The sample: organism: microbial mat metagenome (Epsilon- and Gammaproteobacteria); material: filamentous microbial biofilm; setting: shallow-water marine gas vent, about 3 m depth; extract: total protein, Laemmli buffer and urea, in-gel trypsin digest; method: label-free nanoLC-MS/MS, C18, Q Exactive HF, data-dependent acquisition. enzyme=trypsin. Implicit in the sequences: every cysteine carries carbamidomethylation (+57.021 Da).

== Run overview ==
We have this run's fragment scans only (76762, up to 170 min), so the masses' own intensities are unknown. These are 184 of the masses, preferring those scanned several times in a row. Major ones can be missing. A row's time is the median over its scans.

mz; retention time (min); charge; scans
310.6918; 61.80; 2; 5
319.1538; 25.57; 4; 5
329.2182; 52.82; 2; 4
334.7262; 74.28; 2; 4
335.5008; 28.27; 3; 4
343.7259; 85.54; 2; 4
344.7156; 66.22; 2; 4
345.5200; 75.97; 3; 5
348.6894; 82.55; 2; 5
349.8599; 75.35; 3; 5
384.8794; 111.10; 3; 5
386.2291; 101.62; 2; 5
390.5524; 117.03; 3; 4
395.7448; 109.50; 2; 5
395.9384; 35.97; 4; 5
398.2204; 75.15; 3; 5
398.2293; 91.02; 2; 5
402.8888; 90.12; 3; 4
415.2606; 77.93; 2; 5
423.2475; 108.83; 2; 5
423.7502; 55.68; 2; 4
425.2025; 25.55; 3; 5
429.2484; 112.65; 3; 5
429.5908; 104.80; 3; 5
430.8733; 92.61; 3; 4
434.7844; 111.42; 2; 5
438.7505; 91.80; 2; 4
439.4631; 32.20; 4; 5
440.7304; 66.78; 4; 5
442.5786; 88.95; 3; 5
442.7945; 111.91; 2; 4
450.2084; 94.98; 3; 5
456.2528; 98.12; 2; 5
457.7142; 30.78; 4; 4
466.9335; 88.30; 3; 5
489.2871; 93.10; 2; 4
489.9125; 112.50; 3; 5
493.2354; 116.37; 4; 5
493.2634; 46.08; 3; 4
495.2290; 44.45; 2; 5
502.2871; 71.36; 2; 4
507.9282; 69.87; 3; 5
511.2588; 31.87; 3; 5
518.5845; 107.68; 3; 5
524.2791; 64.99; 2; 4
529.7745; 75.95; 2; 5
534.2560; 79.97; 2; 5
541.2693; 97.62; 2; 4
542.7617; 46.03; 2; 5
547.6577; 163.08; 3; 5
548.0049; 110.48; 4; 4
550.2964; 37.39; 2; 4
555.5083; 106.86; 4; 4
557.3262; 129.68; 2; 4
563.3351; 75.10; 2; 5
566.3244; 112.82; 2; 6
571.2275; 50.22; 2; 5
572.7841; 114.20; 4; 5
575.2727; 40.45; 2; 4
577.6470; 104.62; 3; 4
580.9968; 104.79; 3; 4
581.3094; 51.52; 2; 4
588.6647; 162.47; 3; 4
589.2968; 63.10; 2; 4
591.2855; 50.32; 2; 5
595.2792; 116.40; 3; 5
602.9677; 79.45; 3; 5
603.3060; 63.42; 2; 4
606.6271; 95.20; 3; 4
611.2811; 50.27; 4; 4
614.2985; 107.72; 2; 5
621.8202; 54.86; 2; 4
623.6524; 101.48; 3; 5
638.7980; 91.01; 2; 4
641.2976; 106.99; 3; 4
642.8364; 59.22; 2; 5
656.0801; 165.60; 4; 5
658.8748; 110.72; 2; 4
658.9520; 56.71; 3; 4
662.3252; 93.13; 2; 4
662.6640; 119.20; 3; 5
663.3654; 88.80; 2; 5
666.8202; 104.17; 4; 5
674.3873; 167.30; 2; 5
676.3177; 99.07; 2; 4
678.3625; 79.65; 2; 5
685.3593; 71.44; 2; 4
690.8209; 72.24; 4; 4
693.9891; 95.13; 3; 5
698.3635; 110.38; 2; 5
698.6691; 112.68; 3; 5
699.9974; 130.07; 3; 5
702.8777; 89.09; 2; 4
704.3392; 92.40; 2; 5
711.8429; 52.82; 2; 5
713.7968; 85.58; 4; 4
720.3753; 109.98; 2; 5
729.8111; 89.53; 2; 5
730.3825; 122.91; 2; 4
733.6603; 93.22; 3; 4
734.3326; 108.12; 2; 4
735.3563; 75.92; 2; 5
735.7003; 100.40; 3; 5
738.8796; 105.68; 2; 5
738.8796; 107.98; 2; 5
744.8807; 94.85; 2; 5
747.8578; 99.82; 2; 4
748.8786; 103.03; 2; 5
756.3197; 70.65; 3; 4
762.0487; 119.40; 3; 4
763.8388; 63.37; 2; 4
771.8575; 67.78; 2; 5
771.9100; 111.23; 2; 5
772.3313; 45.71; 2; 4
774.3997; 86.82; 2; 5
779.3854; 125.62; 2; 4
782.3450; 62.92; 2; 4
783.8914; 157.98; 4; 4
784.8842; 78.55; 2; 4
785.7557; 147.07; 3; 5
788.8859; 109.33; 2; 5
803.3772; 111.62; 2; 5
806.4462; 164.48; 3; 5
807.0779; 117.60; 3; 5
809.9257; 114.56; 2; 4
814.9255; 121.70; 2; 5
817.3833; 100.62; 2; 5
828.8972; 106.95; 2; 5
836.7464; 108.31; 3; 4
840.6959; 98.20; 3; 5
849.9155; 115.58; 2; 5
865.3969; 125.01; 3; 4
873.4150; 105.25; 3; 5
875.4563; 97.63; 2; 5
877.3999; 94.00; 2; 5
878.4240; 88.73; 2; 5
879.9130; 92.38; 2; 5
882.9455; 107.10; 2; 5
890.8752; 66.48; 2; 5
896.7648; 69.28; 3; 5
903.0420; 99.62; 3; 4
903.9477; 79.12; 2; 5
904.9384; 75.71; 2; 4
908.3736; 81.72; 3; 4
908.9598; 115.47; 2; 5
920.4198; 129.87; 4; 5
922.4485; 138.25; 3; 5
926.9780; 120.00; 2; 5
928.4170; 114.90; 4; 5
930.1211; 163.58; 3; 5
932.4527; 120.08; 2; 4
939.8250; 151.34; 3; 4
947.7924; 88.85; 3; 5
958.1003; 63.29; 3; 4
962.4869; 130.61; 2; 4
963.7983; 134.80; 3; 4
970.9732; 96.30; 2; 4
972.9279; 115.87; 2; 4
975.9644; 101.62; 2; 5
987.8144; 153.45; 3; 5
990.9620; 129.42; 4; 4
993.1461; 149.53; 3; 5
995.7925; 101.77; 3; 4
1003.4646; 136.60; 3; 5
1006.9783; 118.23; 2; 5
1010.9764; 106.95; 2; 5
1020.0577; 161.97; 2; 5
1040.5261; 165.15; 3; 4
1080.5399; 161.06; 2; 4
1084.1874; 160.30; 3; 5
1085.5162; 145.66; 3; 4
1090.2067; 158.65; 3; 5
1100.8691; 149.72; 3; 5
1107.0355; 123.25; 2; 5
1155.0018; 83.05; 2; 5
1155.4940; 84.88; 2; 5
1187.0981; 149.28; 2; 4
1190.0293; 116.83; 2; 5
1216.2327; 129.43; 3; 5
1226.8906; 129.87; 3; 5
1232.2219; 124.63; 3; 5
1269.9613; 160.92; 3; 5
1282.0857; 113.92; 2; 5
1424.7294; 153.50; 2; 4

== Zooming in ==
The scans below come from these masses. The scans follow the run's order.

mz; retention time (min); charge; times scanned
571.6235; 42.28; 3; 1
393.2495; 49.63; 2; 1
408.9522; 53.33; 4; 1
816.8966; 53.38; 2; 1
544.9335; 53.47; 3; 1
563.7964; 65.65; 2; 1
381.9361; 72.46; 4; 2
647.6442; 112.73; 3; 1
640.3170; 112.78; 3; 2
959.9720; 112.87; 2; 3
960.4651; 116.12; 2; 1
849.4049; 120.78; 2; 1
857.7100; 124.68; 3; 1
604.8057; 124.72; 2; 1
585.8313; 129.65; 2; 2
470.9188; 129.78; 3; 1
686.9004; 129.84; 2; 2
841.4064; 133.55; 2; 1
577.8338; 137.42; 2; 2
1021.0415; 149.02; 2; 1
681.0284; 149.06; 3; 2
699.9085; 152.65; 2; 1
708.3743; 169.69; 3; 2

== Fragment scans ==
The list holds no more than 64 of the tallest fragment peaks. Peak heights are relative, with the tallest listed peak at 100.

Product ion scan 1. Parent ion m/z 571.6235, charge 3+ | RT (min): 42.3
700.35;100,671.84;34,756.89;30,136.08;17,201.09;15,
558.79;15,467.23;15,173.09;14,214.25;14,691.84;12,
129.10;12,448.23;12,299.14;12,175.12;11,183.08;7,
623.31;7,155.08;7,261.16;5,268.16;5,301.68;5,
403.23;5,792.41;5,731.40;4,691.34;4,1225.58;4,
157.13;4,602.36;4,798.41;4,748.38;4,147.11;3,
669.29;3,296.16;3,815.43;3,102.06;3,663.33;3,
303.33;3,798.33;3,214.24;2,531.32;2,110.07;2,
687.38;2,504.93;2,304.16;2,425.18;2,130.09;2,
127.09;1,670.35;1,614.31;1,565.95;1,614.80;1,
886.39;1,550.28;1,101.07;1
ID: EAIGPENRDEAKVER (confident)
Annotation:
ion	m/z
y1 +R	175.12
y2 +E	304.16
y3 +V	403.23
y4 +K	531.32
y5 +A	602.36
y5²⁺	301.68
y6 +E	731.40
y9²⁺ +NRD	558.79
y10²⁺ +E	623.31
y11²⁺ +P	671.84
y12²⁺ +G	700.35
y12³⁺	467.23
y13²⁺ +I	756.89
y13³⁺	504.93
y14²⁺ +A	792.41
b2 +EA	201.09
y9-NH3²⁺	550.28
y10-H2O²⁺	614.31
y10-NH3²⁺	614.80
y11-NH3²⁺	663.33
y12-H2O²⁺	691.34
y12-NH3²⁺	691.84
y13-NH3²⁺	748.38
b2-H2O	183.08
b3-H2O	296.16
a1	102.06
a2	173.09
int GP-CO	127.09
int GP	155.08
int IGP	268.16

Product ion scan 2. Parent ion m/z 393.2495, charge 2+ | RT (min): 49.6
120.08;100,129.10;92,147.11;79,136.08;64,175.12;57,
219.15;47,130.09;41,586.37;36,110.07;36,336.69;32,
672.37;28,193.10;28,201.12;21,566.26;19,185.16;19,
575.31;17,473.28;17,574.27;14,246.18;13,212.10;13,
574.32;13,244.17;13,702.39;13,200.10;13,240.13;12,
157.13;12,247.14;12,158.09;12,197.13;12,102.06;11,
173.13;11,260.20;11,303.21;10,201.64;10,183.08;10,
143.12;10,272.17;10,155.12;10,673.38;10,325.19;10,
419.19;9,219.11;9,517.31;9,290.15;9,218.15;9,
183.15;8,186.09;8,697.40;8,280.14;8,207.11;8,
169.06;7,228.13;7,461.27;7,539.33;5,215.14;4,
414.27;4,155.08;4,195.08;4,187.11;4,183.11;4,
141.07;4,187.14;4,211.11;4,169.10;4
ID: none found

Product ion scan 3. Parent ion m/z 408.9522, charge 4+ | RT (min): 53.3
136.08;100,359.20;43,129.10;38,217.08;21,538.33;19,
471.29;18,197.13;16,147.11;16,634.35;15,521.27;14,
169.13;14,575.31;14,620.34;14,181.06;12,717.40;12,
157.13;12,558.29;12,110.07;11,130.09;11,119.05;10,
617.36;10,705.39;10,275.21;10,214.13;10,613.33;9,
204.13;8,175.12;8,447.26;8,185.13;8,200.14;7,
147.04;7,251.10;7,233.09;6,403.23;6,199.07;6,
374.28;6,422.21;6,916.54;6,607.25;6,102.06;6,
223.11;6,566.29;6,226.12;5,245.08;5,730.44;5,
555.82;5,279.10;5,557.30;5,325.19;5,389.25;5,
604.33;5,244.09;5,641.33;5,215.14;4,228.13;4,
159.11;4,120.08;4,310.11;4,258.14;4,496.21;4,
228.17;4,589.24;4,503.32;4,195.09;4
ID: YDEN(deam)GHSVINEVKK (probable)
Annotation:
ion	m/z
y1 +K	147.11
y2 +K	275.21
y3 +V	374.28
y4 +E	503.32
y5 +N	617.36
y6 +I	730.44
y8 +SV	916.54
y10²⁺ +GH	555.82
y11²⁺ +N(deam)	613.33
b2 +YD	279.10
y1-H2O	129.10
y1-NH3	130.09
y11-H2O²⁺	604.33
a2	251.10
int N(deam)GH	310.11
imm(E)	102.06
imm(H)	110.07
imm(Y)	136.08

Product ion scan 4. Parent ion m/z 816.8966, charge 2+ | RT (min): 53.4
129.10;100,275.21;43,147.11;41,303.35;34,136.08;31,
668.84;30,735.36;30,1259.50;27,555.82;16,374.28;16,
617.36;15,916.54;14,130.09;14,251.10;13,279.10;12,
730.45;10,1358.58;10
The same neutral mass as scan 3, at another charge and at about the same time. Shared peaks include that scan's b2, y1, y2, y3, y5, y6, y8 and y10²⁺.
ID: YDEN(deam)GHSVINEVKK (probable)
Annotation:
ion	m/z
y1 +K	147.11
y2 +K	275.21
y3 +V	374.28
y5 +NE	617.36
y6 +I	730.45
y8 +SV	916.54
y10²⁺ +GH	555.82
y13²⁺ +DEN(deam)	735.36
b2 +YD	279.10
b11	1259.50
b12 +V	1358.58
y1-H2O	129.10
y1-NH3	130.09
y12-H2O²⁺	668.84
a2	251.10
imm(Y)	136.08

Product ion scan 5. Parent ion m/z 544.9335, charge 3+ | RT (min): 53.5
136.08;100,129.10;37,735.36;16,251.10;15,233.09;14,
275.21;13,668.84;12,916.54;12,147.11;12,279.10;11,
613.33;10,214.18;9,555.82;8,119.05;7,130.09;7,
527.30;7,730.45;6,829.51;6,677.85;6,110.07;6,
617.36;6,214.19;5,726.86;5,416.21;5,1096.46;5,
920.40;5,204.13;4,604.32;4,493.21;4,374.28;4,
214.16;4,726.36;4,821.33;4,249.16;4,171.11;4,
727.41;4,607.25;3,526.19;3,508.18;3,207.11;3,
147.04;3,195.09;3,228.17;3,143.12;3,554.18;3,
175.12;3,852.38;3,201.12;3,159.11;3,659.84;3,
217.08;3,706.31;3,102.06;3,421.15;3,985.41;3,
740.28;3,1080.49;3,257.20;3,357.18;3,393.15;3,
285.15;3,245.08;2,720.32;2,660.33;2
Same neutral mass as scan 4, at another charge and at about the same time. The peaks in common include scan 4's y1, y2, y3, y5, y6, y8, y10²⁺ and y13²⁺.
ID: YDEN(deam)GHSVINEVKK (confident)
Annotation:
ion	m/z
y1 +K	147.11
y2 +K	275.21
y3 +V	374.28
y5 +NE	617.36
y6 +I	730.45
y7 +V	829.51
y8 +S	916.54
y9²⁺ +H	527.30
y10²⁺ +G	555.82
y11²⁺ +N(deam)	613.33
y12²⁺ +E	677.85
y13²⁺ +D	735.36
b2 +YD	279.10
y1-H2O	129.10
y1-NH3	130.09
y2-H2O	257.20
y11-H2O²⁺	604.32
y12-H2O²⁺	668.84
y13-H2O²⁺	726.36
y13-NH3²⁺	726.86
a2	251.10
int GH	195.09
int DE-CO	217.08
int VK	228.17
int DE	245.08
int INE	357.18
imm(E)	102.06
imm(H)	110.07
imm(Y)	136.08

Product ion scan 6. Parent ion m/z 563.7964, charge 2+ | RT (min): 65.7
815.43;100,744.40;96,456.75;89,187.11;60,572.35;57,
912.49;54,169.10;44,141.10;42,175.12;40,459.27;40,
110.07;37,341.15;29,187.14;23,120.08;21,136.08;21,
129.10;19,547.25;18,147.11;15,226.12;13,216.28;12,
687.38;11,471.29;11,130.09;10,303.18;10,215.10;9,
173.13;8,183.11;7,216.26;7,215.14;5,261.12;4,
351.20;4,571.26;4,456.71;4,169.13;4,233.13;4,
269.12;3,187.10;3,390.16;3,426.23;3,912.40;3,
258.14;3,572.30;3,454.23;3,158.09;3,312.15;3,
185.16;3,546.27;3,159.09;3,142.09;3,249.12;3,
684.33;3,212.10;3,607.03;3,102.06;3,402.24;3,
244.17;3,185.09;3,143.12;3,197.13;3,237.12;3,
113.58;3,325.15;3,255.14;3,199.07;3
ID: DVPAGDIGVGAR (confident)
Annotation:
ion	m/z
y1 +R	175.12
y3 +GA	303.18
y5 +GV	459.27
y6 +I	572.35
y7 +D	687.38
y8 +G	744.40
y9 +A	815.43
y10 +P	912.49
y10²⁺	456.75
b2 +DV	215.10
b3 +P	312.15
y1-NH3	158.09
a2	187.11
int PA-CO	141.10
int PA	169.10
int VP-CO	169.13
int VP	197.13
int PAG	226.12
int PAGD	341.15
int PAGDI	454.23

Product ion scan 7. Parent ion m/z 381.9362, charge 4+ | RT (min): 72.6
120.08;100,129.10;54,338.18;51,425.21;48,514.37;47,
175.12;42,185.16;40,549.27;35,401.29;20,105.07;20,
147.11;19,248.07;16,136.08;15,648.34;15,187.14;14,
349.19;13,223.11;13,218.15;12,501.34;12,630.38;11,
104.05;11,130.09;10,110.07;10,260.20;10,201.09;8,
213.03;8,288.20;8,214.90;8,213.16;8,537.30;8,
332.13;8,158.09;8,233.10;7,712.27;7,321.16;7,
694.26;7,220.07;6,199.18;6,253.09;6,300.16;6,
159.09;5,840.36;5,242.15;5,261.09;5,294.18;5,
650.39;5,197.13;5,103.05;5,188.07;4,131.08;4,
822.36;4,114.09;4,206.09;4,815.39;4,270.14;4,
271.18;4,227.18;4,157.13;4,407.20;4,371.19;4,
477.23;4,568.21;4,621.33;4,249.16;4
ID: IKWEHDGSFSYR (probable)
Annotation:
ion	m/z
y1 +R	175.12
y2 +Y	338.18
y3 +S	425.21
b8²⁺	477.23
y1-NH3	158.09
y2-NH3	321.16
y3-H2O	407.20
int WEHD	568.21
imm(H)	110.07
imm(F)	120.08
imm(Y)	136.08
imm(W)	159.09

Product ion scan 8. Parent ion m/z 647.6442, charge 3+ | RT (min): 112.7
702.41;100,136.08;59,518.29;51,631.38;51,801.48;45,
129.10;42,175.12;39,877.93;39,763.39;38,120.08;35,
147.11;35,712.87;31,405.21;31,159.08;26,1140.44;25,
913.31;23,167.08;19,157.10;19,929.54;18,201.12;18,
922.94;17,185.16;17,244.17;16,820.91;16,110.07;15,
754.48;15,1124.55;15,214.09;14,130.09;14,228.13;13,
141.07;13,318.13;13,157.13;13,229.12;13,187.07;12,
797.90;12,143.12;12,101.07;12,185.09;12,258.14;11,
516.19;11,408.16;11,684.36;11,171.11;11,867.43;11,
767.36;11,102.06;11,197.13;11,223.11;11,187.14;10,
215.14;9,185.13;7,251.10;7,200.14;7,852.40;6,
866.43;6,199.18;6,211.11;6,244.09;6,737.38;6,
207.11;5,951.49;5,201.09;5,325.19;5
ID: GENDTGSTEVQVALITER plus a sodium ion in place of a proton (+21.982 Da), site not determined (probable)
Annotation:
ion	m/z
y1 +R	175.12
y3 +TE	405.21
y4 +I	518.29
y5 +L	631.38
y6 +A	702.41
y7 +V	801.48
y8 +Q	929.54
y12²⁺	684.36
y13²⁺ +G	712.87
y14²⁺ +T	763.39
y15²⁺ +D	820.91
y16²⁺ +N	877.93
b2 +GE	187.07
b9	913.31
b11 +VQ	1140.44
a2	159.08
int VA-CO	143.12
int AL-CO	157.13
int VA	171.11
int AL	185.13
int IT-CO	187.14
int IT-H2O	197.13
int VQ-CO	200.14
int IT	215.14
int E(na)V-CO	223.11
int VQ	228.13
int EN	244.09
int E(na)V	251.10
imm(Q)	101.07
imm(E)	102.06

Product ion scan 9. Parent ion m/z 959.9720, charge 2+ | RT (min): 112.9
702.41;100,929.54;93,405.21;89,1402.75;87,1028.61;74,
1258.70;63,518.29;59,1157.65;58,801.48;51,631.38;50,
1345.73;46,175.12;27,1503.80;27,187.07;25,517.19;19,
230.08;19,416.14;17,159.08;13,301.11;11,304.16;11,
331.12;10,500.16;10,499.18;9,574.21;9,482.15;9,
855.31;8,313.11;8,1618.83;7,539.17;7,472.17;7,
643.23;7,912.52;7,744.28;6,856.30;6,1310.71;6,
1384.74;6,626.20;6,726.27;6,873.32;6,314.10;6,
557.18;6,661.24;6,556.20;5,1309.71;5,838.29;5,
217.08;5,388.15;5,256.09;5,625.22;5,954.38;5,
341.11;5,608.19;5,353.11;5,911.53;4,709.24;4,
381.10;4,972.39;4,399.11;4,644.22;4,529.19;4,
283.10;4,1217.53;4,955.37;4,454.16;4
Compared with scan 8, the neutral mass is about 21.98 Da lighter. Shared peaks include that scan's b2, y1, y3, y4, y5, y6, y7 and y8.
ID: GENDTGSTEVQVALITER (confident)
Annotation:
ion	m/z
y1 +R	175.12
y2 +E	304.16
y3 +T	405.21
y4 +I	518.29
y5 +L	631.38
y6 +A	702.41
y7 +V	801.48
y8 +Q	929.54
y9 +V	1028.61
y10 +E	1157.65
y11 +T	1258.70
y12 +S	1345.73
y13 +G	1402.75
y14 +T	1503.80
y15 +D	1618.83
b2 +GE	187.07
b3 +N	301.11
b4 +D	416.14
b5 +T	517.19
b6 +G	574.21
b7 +S	661.24
b12	1217.53
y8-H2O	911.53
y8-NH3	912.52
y13-H2O	1384.74
b3-H2O	283.10
b4-NH3	399.11
b5-H2O	499.18
b5-NH3	500.16
b6-H2O	556.20
b6-NH3	557.18
b7-H2O	643.23
b7-NH3	644.22
b8-H2O	744.28
b9-H2O	873.32
b10-H2O	972.39
a2	159.08
a4	388.15
int DT	217.08
int ND	230.08
int NDT-H2O	313.11
int NDT	331.12

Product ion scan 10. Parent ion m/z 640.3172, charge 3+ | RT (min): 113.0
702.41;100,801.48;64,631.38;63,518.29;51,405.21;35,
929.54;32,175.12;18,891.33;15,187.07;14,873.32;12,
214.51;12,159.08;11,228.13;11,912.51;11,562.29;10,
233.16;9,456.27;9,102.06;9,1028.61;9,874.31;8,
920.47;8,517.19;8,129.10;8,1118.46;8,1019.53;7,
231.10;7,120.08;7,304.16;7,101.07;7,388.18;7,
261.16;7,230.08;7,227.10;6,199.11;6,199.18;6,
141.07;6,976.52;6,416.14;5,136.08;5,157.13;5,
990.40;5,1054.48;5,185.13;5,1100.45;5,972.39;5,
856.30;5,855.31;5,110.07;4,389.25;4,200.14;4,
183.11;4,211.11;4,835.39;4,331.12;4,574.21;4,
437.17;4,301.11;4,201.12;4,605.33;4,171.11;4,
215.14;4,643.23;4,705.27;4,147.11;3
Same neutral mass as scan 9, in a different charge state and at about the same time. Recurring here: that scan's y2, y3, y4, y5, y6, y7, y8 and y9.
ID: GENDTGSTEVQVALITER (confident)
Annotation:
ion	m/z
y1 +R	175.12
y2 +E	304.16
y3 +T	405.21
y4 +I	518.29
y5 +L	631.38
y6 +A	702.41
y7 +V	801.48
y8 +Q	929.54
y9 +V	1028.61
b2 +GE	187.07
b3 +N	301.11
b4 +D	416.14
b5 +T	517.19
b6 +G	574.21
b9 +STE	891.33
b10 +V	990.40
b11 +Q	1118.46
y3-NH3	388.18
y8-NH3	912.51
y8-H2O²⁺	456.27
b7-H2O	643.23
b9-H2O	873.32
b9-NH3	874.31
b10-H2O	972.39
b11-H2O	1100.45
a2	159.08
int AL-CO	157.13
int VA	171.11
int AL	185.13
int VQ-CO	200.14
int IT	215.14
int VQ	228.13
int ND	230.08
int TE	231.10
int NDT	331.12
imm(Q)	101.07
imm(E)	102.06

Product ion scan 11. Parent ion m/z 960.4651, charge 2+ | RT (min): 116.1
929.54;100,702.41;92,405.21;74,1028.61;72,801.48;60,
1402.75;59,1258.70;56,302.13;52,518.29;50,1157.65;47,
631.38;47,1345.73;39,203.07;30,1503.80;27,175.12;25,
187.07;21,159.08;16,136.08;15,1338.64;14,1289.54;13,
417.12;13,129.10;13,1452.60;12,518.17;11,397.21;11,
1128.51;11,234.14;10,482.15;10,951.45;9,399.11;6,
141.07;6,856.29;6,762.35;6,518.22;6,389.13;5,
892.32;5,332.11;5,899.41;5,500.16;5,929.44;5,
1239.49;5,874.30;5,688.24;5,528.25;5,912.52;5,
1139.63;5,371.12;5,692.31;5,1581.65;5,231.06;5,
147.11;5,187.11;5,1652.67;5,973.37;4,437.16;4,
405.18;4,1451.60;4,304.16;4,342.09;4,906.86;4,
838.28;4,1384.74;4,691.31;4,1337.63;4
Compared with scan 10, the neutral mass is about 0.99 Da heavier. Recurring here: scan 10's y2, y3, y4, y5, y6, y7, y8 and y9. Moved by the same mass: scan 10's b4 to 417.12, b5 to 518.17, b9 to 892.32.
ID: GEN(deam)DTGSTEVQVALITER (confident)
Annotation:
ion	m/z
y1 +R	175.12
y2 +E	304.16
y3 +T	405.21
y4 +I	518.29
y5 +L	631.38
y6 +A	702.41
y7 +V	801.48
y8 +Q	929.54
y9 +V	1028.61
y10 +E	1157.65
y11 +T	1258.70
y12 +S	1345.73
y13 +G	1402.75
y14 +T	1503.80
b2 +GE	187.07
b4 +N(deam)D	417.12
b5 +T	518.17
b9	892.32
b13	1289.54
y8-NH3	912.52
y10-H2O	1139.63
y13-H2O	1384.74
b4-H2O	399.11
b5-H2O	500.16
b9-H2O	874.30
b10-H2O	973.37
a2	159.08
a4	389.13
prec-H2O²⁺	951.45
int N(deam)D-CO	203.07
int N(deam)D	231.06
int N(deam)DT	332.11

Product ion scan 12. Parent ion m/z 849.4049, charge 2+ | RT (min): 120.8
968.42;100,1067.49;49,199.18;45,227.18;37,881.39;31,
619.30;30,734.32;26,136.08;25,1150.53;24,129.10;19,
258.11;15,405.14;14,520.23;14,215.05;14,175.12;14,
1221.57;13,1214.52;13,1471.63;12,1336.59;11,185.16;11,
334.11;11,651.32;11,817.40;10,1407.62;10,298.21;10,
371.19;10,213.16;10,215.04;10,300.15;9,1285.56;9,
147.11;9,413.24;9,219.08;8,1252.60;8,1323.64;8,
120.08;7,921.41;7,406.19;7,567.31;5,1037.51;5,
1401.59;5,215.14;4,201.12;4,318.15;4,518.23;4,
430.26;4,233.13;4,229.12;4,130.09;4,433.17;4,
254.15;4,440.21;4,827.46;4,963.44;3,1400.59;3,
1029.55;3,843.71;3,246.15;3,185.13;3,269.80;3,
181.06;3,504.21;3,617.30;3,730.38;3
ID: LLADAM(ox)VSFDVNCAR (confident)
Annotation:
ion	m/z
y1 +R	175.12
y2 +A	246.15
y3 +C	406.19
y4 +N	520.23
y5 +V	619.30
y6 +D	734.32
y7 +F	881.39
y8 +S	968.42
y9 +V	1067.49
y10 +M(ox)	1214.52
y11 +A	1285.56
y12 +D	1400.59
y13 +A	1471.63
b2 +LL	227.18
b3 +A	298.21
b4 +D	413.24
b7 +AM(ox)V	730.38
b8 +S	817.40
y10-CH4SO	1150.53
y11-CH4SO	1221.57
y12-CH4SO	1336.59
y13-CH4SO	1407.62
b6-CH4SO	567.31
a2	199.18
int LA	185.13
int AM(ox)	219.08
int ADA	258.11
int LAD	300.15
int AM(ox)V	318.15
int DAM(ox)	334.11
int LADA	371.19
int ADAM(ox)	405.14
int DAM(ox)V	433.17
imm(F)	120.08
y12 M+1	1401.59

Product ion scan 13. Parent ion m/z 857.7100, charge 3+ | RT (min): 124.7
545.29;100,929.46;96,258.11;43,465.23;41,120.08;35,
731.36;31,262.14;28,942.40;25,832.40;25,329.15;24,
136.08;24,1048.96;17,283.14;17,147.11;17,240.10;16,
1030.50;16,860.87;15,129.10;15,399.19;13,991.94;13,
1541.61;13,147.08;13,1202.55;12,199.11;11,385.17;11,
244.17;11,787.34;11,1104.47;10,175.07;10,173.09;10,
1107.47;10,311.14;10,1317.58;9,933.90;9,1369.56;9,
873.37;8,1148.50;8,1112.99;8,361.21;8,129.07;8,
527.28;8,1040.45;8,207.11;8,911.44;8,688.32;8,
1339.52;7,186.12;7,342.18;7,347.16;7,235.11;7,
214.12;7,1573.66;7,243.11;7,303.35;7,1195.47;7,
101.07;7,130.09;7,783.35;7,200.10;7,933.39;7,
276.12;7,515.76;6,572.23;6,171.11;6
ID: no reliable match

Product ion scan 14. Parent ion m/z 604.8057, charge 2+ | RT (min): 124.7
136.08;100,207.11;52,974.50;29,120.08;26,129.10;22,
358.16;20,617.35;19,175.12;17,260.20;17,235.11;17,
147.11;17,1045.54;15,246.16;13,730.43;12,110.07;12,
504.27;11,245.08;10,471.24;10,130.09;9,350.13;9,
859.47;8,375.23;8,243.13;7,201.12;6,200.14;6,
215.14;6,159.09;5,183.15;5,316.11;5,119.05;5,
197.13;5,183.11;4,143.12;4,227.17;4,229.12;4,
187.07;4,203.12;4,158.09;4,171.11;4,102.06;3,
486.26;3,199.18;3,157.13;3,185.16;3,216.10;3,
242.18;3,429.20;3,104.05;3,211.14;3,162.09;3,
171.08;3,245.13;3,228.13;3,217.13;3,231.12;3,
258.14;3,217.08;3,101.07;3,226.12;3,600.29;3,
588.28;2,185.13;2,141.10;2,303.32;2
ID: YADELLEDLK (confident)
Annotation:
ion	m/z
y1 +K	147.11
y2 +L	260.20
y3 +D	375.23
y4 +E	504.27
y5 +L	617.35
y6 +L	730.43
y7 +E	859.47
y8 +D	974.50
y9 +A	1045.54
b2 +YA	235.11
b3 +D	350.13
y1-H2O	129.10
y1-NH3	130.09
y2-H2O	242.18
y4-H2O	486.26
a2	207.11
int AD	187.07
int LL-CO	199.18
int DL-CO	201.12
int EL-CO	215.14
int DE-CO	217.08
int LL	227.17
int DL	229.12
int EL	243.13
int DE	245.08
int ADE	316.11
int DEL	358.16
int ADEL	429.20
int DELL	471.24
imm(E)	102.06
imm(Y)	136.08

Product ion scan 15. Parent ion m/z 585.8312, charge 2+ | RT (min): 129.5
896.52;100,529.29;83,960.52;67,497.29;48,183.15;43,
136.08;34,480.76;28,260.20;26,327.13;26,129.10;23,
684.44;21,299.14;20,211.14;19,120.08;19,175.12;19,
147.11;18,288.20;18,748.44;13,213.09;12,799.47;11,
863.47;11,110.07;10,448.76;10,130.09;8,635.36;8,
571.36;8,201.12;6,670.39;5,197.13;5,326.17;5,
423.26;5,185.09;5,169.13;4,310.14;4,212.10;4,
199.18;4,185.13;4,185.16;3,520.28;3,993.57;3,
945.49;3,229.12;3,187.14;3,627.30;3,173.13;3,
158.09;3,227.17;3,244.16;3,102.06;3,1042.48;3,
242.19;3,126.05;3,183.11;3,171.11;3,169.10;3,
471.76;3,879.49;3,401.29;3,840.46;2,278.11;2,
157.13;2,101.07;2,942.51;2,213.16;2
ID: LPPDLSM(ox)IIR (confident)
Annotation:
ion	m/z
y1 +R	175.12
y2 +I	288.20
y3 +I	401.29
y5 +SM(ox)	635.36
y6 +L	748.44
y7 +D	863.47
y8 +P	960.52
y8²⁺	480.76
y9²⁺ +P	529.29
b2 +LP	211.14
y1-NH3	158.09
y5-CH4SO	571.36
y6-CH4SO	684.44
y7-CH4SO	799.47
y8-CH4SO	896.52
y8-H2O	942.51
y8-CH4SO²⁺	448.76
y8-H2O²⁺	471.76
y9-CH4SO	993.57
y9-CH4SO²⁺	497.29
y9-H2O²⁺	520.28
a2	183.15
int PPD	310.14
int PDL	326.17

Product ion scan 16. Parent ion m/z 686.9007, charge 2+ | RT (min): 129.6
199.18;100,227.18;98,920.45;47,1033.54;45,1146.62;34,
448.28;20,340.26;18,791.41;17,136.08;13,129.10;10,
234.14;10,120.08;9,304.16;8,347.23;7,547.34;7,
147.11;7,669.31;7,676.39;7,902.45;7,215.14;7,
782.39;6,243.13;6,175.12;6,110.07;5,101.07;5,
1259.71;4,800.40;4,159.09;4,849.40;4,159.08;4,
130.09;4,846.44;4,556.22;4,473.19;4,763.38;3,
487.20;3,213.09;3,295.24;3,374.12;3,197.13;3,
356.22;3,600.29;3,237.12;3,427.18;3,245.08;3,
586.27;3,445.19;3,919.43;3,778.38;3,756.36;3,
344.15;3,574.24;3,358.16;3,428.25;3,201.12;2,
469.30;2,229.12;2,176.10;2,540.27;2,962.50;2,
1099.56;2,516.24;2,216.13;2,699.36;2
ID: ILIIEDEVTLSK (confident)
Annotation:
ion	m/z
y1 +K	147.11
y2 +S	234.14
y3 +L	347.23
y4 +T	448.28
y5 +V	547.34
y6 +E	676.39
y7 +D	791.41
y8 +E	920.45
y9 +I	1033.54
y10 +I	1146.62
y11 +L	1259.71
b2 +IL	227.18
b3 +I	340.26
y1-H2O	129.10
y1-NH3	130.09
y2-H2O	216.13
y8-H2O	902.45
a2	199.18
int TL-H2O	197.13
int VT	201.12
int TL	215.14
int EV	229.12
int IE	243.13
int ED	245.08
int DEV	344.15
int IIE	356.22
int IED	358.16
int EDE	374.12
int DEVT	445.19
int LIIE	469.30
int EDEV	473.19
int IEDE	487.20

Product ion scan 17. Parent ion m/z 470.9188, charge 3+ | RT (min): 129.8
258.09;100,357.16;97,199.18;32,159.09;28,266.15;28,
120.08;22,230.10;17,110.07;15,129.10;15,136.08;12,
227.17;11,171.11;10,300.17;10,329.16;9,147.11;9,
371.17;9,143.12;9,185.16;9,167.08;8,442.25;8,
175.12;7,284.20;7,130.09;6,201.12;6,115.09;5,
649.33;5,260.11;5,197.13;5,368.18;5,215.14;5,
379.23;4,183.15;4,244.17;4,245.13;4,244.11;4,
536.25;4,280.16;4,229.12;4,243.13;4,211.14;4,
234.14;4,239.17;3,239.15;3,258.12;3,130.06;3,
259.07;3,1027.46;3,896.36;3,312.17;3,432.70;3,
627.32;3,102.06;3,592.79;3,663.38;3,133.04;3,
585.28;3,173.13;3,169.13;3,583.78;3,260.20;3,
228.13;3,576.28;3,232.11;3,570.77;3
ID: ILIIEDEVTLSK and a calcium ion in place of two protons (+37.947 Da), position not fixed by the fragments (possible)
Annotation:
ion	m/z
y1 +K	147.11
y2 +S	234.14
y9²⁺	536.25
y10²⁺ +I	592.79
y11²⁺ +L	649.33
b2 +IL	227.17
y1-H2O	129.10
y1-NH3	130.09
y10-H2O²⁺	583.78
a2	199.18
imm(E)	102.06

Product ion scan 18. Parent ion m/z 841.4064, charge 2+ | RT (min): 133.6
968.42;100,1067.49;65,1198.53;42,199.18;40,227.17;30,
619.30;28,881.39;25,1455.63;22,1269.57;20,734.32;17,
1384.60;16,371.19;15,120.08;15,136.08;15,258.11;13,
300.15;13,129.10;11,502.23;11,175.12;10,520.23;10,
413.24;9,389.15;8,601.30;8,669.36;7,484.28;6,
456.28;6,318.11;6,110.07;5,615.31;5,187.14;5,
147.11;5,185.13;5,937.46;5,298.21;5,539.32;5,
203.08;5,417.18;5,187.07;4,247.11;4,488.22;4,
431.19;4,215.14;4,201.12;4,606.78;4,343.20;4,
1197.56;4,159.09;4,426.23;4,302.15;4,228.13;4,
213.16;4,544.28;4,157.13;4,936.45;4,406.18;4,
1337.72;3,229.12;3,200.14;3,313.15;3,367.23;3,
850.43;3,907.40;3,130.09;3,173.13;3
Relative to scan 12, the neutral mass is about 16.00 Da lighter. Recurring here: scan 12's y1, y3, y4, y5, y6, y7, y8 and y9. Moved by the same mass: that scan's y10 to 1198.53, y11 to 1269.57, y12 to 1384.60, y13 to 1455.63.
ID: LLADAMVSFDVNCAR (confident)
Annotation:
ion	m/z
y1 +R	175.12
y3 +CA	406.18
y4 +N	520.23
y5 +V	619.30
y6 +D	734.32
y7 +F	881.39
y8 +S	968.42
y9 +V	1067.49
y10 +M	1198.53
y11 +A	1269.57
y12 +D	1384.60
y13 +A	1455.63
b2 +LL	227.17
b3 +A	298.21
b4 +D	413.24
b5 +A	484.28
b6 +M	615.31
a2	199.18
a5	456.28
int LA-CO	157.13
int LA	185.13
int AD	187.07
int AM	203.08
int ADA	258.11
int LAD	300.15
int AMV	302.15
int DAM	318.11
int LADA	371.19
int ADAM	389.15
int DAMV	417.18
imm(F)	120.08

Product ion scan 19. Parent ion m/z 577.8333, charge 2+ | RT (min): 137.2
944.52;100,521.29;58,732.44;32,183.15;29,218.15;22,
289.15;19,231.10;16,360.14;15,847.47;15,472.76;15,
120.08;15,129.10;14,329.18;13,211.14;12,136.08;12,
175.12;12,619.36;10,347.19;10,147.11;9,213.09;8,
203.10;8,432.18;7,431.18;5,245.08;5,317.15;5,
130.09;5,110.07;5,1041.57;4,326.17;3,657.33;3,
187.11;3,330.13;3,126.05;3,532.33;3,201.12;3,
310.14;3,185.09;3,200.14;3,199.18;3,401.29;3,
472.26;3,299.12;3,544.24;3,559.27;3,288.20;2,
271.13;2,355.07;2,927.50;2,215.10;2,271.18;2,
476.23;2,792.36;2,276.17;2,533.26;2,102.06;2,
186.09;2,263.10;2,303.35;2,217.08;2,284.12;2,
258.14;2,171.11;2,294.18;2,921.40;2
Relative to scan 15, this peptide measures about 16.00 Da lighter. Recurring here: scan 15's b2, y1, y2 and y3. Shifted by that mass, divided by the ion's charge: that scan's y5 to 619.36, y6 to 732.44, y7 to 847.47, y8 to 944.52, y8²⁺ to 472.76.
ID: LPPDLSMIIR (confident)
Annotation:
ion	m/z
y1 +R	175.12
y2 +I	288.20
y3 +I	401.29
y4 +M	532.33
y5 +S	619.36
y6 +L	732.44
y7 +D	847.47
y8 +P	944.52
y8²⁺	472.76
y9 +P	1041.57
y9²⁺	521.29
b2 +LP	211.14
y2-NH3	271.18
y8-NH3	927.50
a2	183.15
int PD-CO	185.09
int LS	201.12
int PD	213.09
int PPD	310.14
int PDL	326.17
int PDLSM	544.24
int PDLSMI	657.33

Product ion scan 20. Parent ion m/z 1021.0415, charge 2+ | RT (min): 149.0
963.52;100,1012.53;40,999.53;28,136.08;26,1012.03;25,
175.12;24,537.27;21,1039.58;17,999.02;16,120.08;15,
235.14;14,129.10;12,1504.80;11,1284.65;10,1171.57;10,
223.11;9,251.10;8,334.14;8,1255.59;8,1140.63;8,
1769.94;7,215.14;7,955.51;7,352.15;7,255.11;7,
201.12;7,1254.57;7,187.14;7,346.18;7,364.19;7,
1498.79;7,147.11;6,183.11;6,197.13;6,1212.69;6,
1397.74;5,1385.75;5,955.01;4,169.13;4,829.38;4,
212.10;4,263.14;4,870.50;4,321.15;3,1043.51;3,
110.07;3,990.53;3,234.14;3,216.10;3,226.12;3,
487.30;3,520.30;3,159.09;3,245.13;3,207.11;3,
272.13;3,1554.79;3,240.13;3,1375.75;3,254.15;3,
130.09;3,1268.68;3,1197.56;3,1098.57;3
ID: DRTGLTLLQTIYEQAYR (confident)
Annotation:
ion	m/z
y1 +R	175.12
y4 +QAY	537.27
y6 +YE	829.38
y8 +TI	1043.51
y9 +Q	1171.57
y10 +L	1284.65
y11 +L	1397.74
y12 +T	1498.79
y15 +TGL	1769.94
y16²⁺ +R	963.52
b2 +DR	272.13
b8	870.50
b11 +QTI	1212.69
b12 +Y	1375.75
b13 +E	1504.80
y2-NH3	321.15
y16-NH3²⁺	955.01
b2-NH3	255.11
prec-H2O²⁺	1012.03
prec-NH3²⁺	1012.53
int LT-CO	187.14
int LT-H2O	197.13
int LT	215.14
imm(Y)	136.08
y16-NH3²⁺ M+1	955.51

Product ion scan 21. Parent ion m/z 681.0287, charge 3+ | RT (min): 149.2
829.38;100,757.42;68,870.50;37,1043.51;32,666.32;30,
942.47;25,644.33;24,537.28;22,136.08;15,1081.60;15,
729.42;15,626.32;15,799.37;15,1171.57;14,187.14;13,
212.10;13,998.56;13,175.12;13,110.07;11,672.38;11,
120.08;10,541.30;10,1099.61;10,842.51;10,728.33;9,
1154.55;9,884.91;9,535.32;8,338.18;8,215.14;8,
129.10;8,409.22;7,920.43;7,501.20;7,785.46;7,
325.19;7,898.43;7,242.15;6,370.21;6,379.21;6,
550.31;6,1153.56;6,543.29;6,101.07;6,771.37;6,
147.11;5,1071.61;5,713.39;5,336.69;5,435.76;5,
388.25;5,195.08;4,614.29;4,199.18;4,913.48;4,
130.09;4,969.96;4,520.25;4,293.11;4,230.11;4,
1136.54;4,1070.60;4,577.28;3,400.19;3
Same neutral mass as scan 20, at another charge and at about the same time. Recurring here: that scan's b8, y1, y4, y6, y8 and y9.
ID: DRTGLTLLQTIYEQAYR (confident)
Annotation:
ion	m/z
y1 +R	175.12
y2 +Y	338.18
y3 +A	409.22
y4 +Q	537.28
y5 +E	666.32
y6 +Y	829.38
y7 +I	942.47
y8 +T	1043.51
y9 +Q	1171.57
b5	543.29
b6 +T	644.33
b7 +L	757.42
b7²⁺	379.21
b8 +L	870.50
b8²⁺	435.76
b9 +Q	998.56
b10 +T	1099.61
b10²⁺	550.31
y4-NH3	520.25
y9-H2O	1153.56
y9-NH3	1154.55
y9-H2O²⁺	577.28
b6-H2O	626.32
b7-H2O²⁺	370.21
b10-H2O	1081.60
b10-H2O²⁺	541.30
a7	729.42
a8	842.51
a10	1071.61
int LT-CO	187.14
int QT-H2O	212.10
int LT	215.14
int QT	230.11
int LQ	242.15
int YE	293.11
imm(Q)	101.07
imm(Y)	136.08

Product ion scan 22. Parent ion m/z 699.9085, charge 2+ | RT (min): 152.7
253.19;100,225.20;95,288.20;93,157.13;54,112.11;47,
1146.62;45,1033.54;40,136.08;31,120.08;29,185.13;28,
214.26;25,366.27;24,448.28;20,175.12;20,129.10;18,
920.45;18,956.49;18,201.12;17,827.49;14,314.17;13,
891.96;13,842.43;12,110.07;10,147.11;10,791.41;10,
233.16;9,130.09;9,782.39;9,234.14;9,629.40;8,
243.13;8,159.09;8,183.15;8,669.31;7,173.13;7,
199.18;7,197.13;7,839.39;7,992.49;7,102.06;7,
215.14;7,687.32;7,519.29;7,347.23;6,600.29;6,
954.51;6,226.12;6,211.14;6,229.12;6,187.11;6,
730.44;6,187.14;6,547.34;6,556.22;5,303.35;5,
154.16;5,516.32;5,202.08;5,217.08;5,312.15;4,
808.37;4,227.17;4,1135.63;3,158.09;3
Relative to scan 16, this peptide measures about 26.02 Da heavier. The peaks in common include that scan's y2, y3, y4, y5, y7, y8, y9 and y10. Moved by the same mass: scan 16's b2 to 253.19, b3 to 366.27.
ID: (+26)-ILIIEDEVTLSK (likely)
Annotation:
ion	m/z
y1 +K	147.11
y2 +S	234.14
y3 +L	347.23
y4 +T	448.28
y5 +V	547.34
y7 +DE	791.41
y8 +E	920.45
y9 +I	1033.54
y10 +I	1146.62
b2 +(+26)-IL	253.19
b3 +I	366.27
y1-H2O	129.10
y1-NH3	130.09
a1	112.11
a2	225.20
int VT-CO	173.13
int TL-CO	187.14
int TL-H2O	197.13
int LI-CO	199.18
int VT	201.12
int TL	215.14
int LI	227.17
int EV	229.12
int IE	243.13
imm(E)	102.06

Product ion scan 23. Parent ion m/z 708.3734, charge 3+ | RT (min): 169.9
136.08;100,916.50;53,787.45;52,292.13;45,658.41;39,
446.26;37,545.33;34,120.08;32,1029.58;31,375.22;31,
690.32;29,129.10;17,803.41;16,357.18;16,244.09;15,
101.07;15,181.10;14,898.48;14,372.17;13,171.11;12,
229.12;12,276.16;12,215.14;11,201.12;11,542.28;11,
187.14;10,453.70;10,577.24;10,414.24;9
ID: IDQWFLYQLEELVAVEK (confident)
Annotation:
ion	m/z
y2 +EK	276.16
y3 +V	375.22
y4 +A	446.26
y5 +V	545.33
y6 +L	658.41
y7 +E	787.45
y8 +E	916.50
y9 +L	1029.58
b2 +ID	229.12
b3 +Q	357.18
b5 +WF	690.32
b6 +L	803.41
y1-H2O	129.10
y8-H2O	898.48
a2	201.12
int VA	171.11
int DQ	244.09
int YQ	292.13
int LEE	372.17
int DQWF	577.24
imm(Q)	101.07
imm(F)	120.08
imm(Y)	136.08

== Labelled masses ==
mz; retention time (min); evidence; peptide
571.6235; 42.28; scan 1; EAIGPENRDEAKVER
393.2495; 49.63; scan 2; unassigned
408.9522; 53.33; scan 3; YDEN(deam)GHSVINEVKK
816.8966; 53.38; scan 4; YDEN(deam)GHSVINEVKK
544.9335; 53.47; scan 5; YDEN(deam)GHSVINEVKK
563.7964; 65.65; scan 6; DVPAGDIGVGAR
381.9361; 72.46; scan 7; IKWEHDGSFSYR
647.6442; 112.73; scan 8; GENDTGSTEVQVALITER, carrying a sodium ion in place of a proton (+21.982 Da) at an undetermined site
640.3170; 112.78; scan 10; GENDTGSTEVQVALITER
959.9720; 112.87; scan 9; GENDTGSTEVQVALITER
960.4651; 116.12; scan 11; GEN(deam)DTGSTEVQVALITER
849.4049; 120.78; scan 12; LLADAM(ox)VSFDVNCAR
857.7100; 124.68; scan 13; unassigned
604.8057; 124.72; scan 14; YADELLEDLK
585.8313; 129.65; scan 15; LPPDLSM(ox)IIR
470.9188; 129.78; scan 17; ILIIEDEVTLSK with a calcium ion in place of two protons (+37.947 Da) (unlocalised) (only a guess)
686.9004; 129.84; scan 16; ILIIEDEVTLSK
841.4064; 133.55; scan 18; LLADAMVSFDVNCAR
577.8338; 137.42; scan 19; LPPDLSMIIR
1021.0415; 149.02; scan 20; DRTGLTLLQTIYEQAYR
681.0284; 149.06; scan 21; DRTGLTLLQTIYEQAYR
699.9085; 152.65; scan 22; (+26)-ILIIEDEVTLSK (uncertain)
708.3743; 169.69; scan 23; IDQWFLYQLEELVAVEK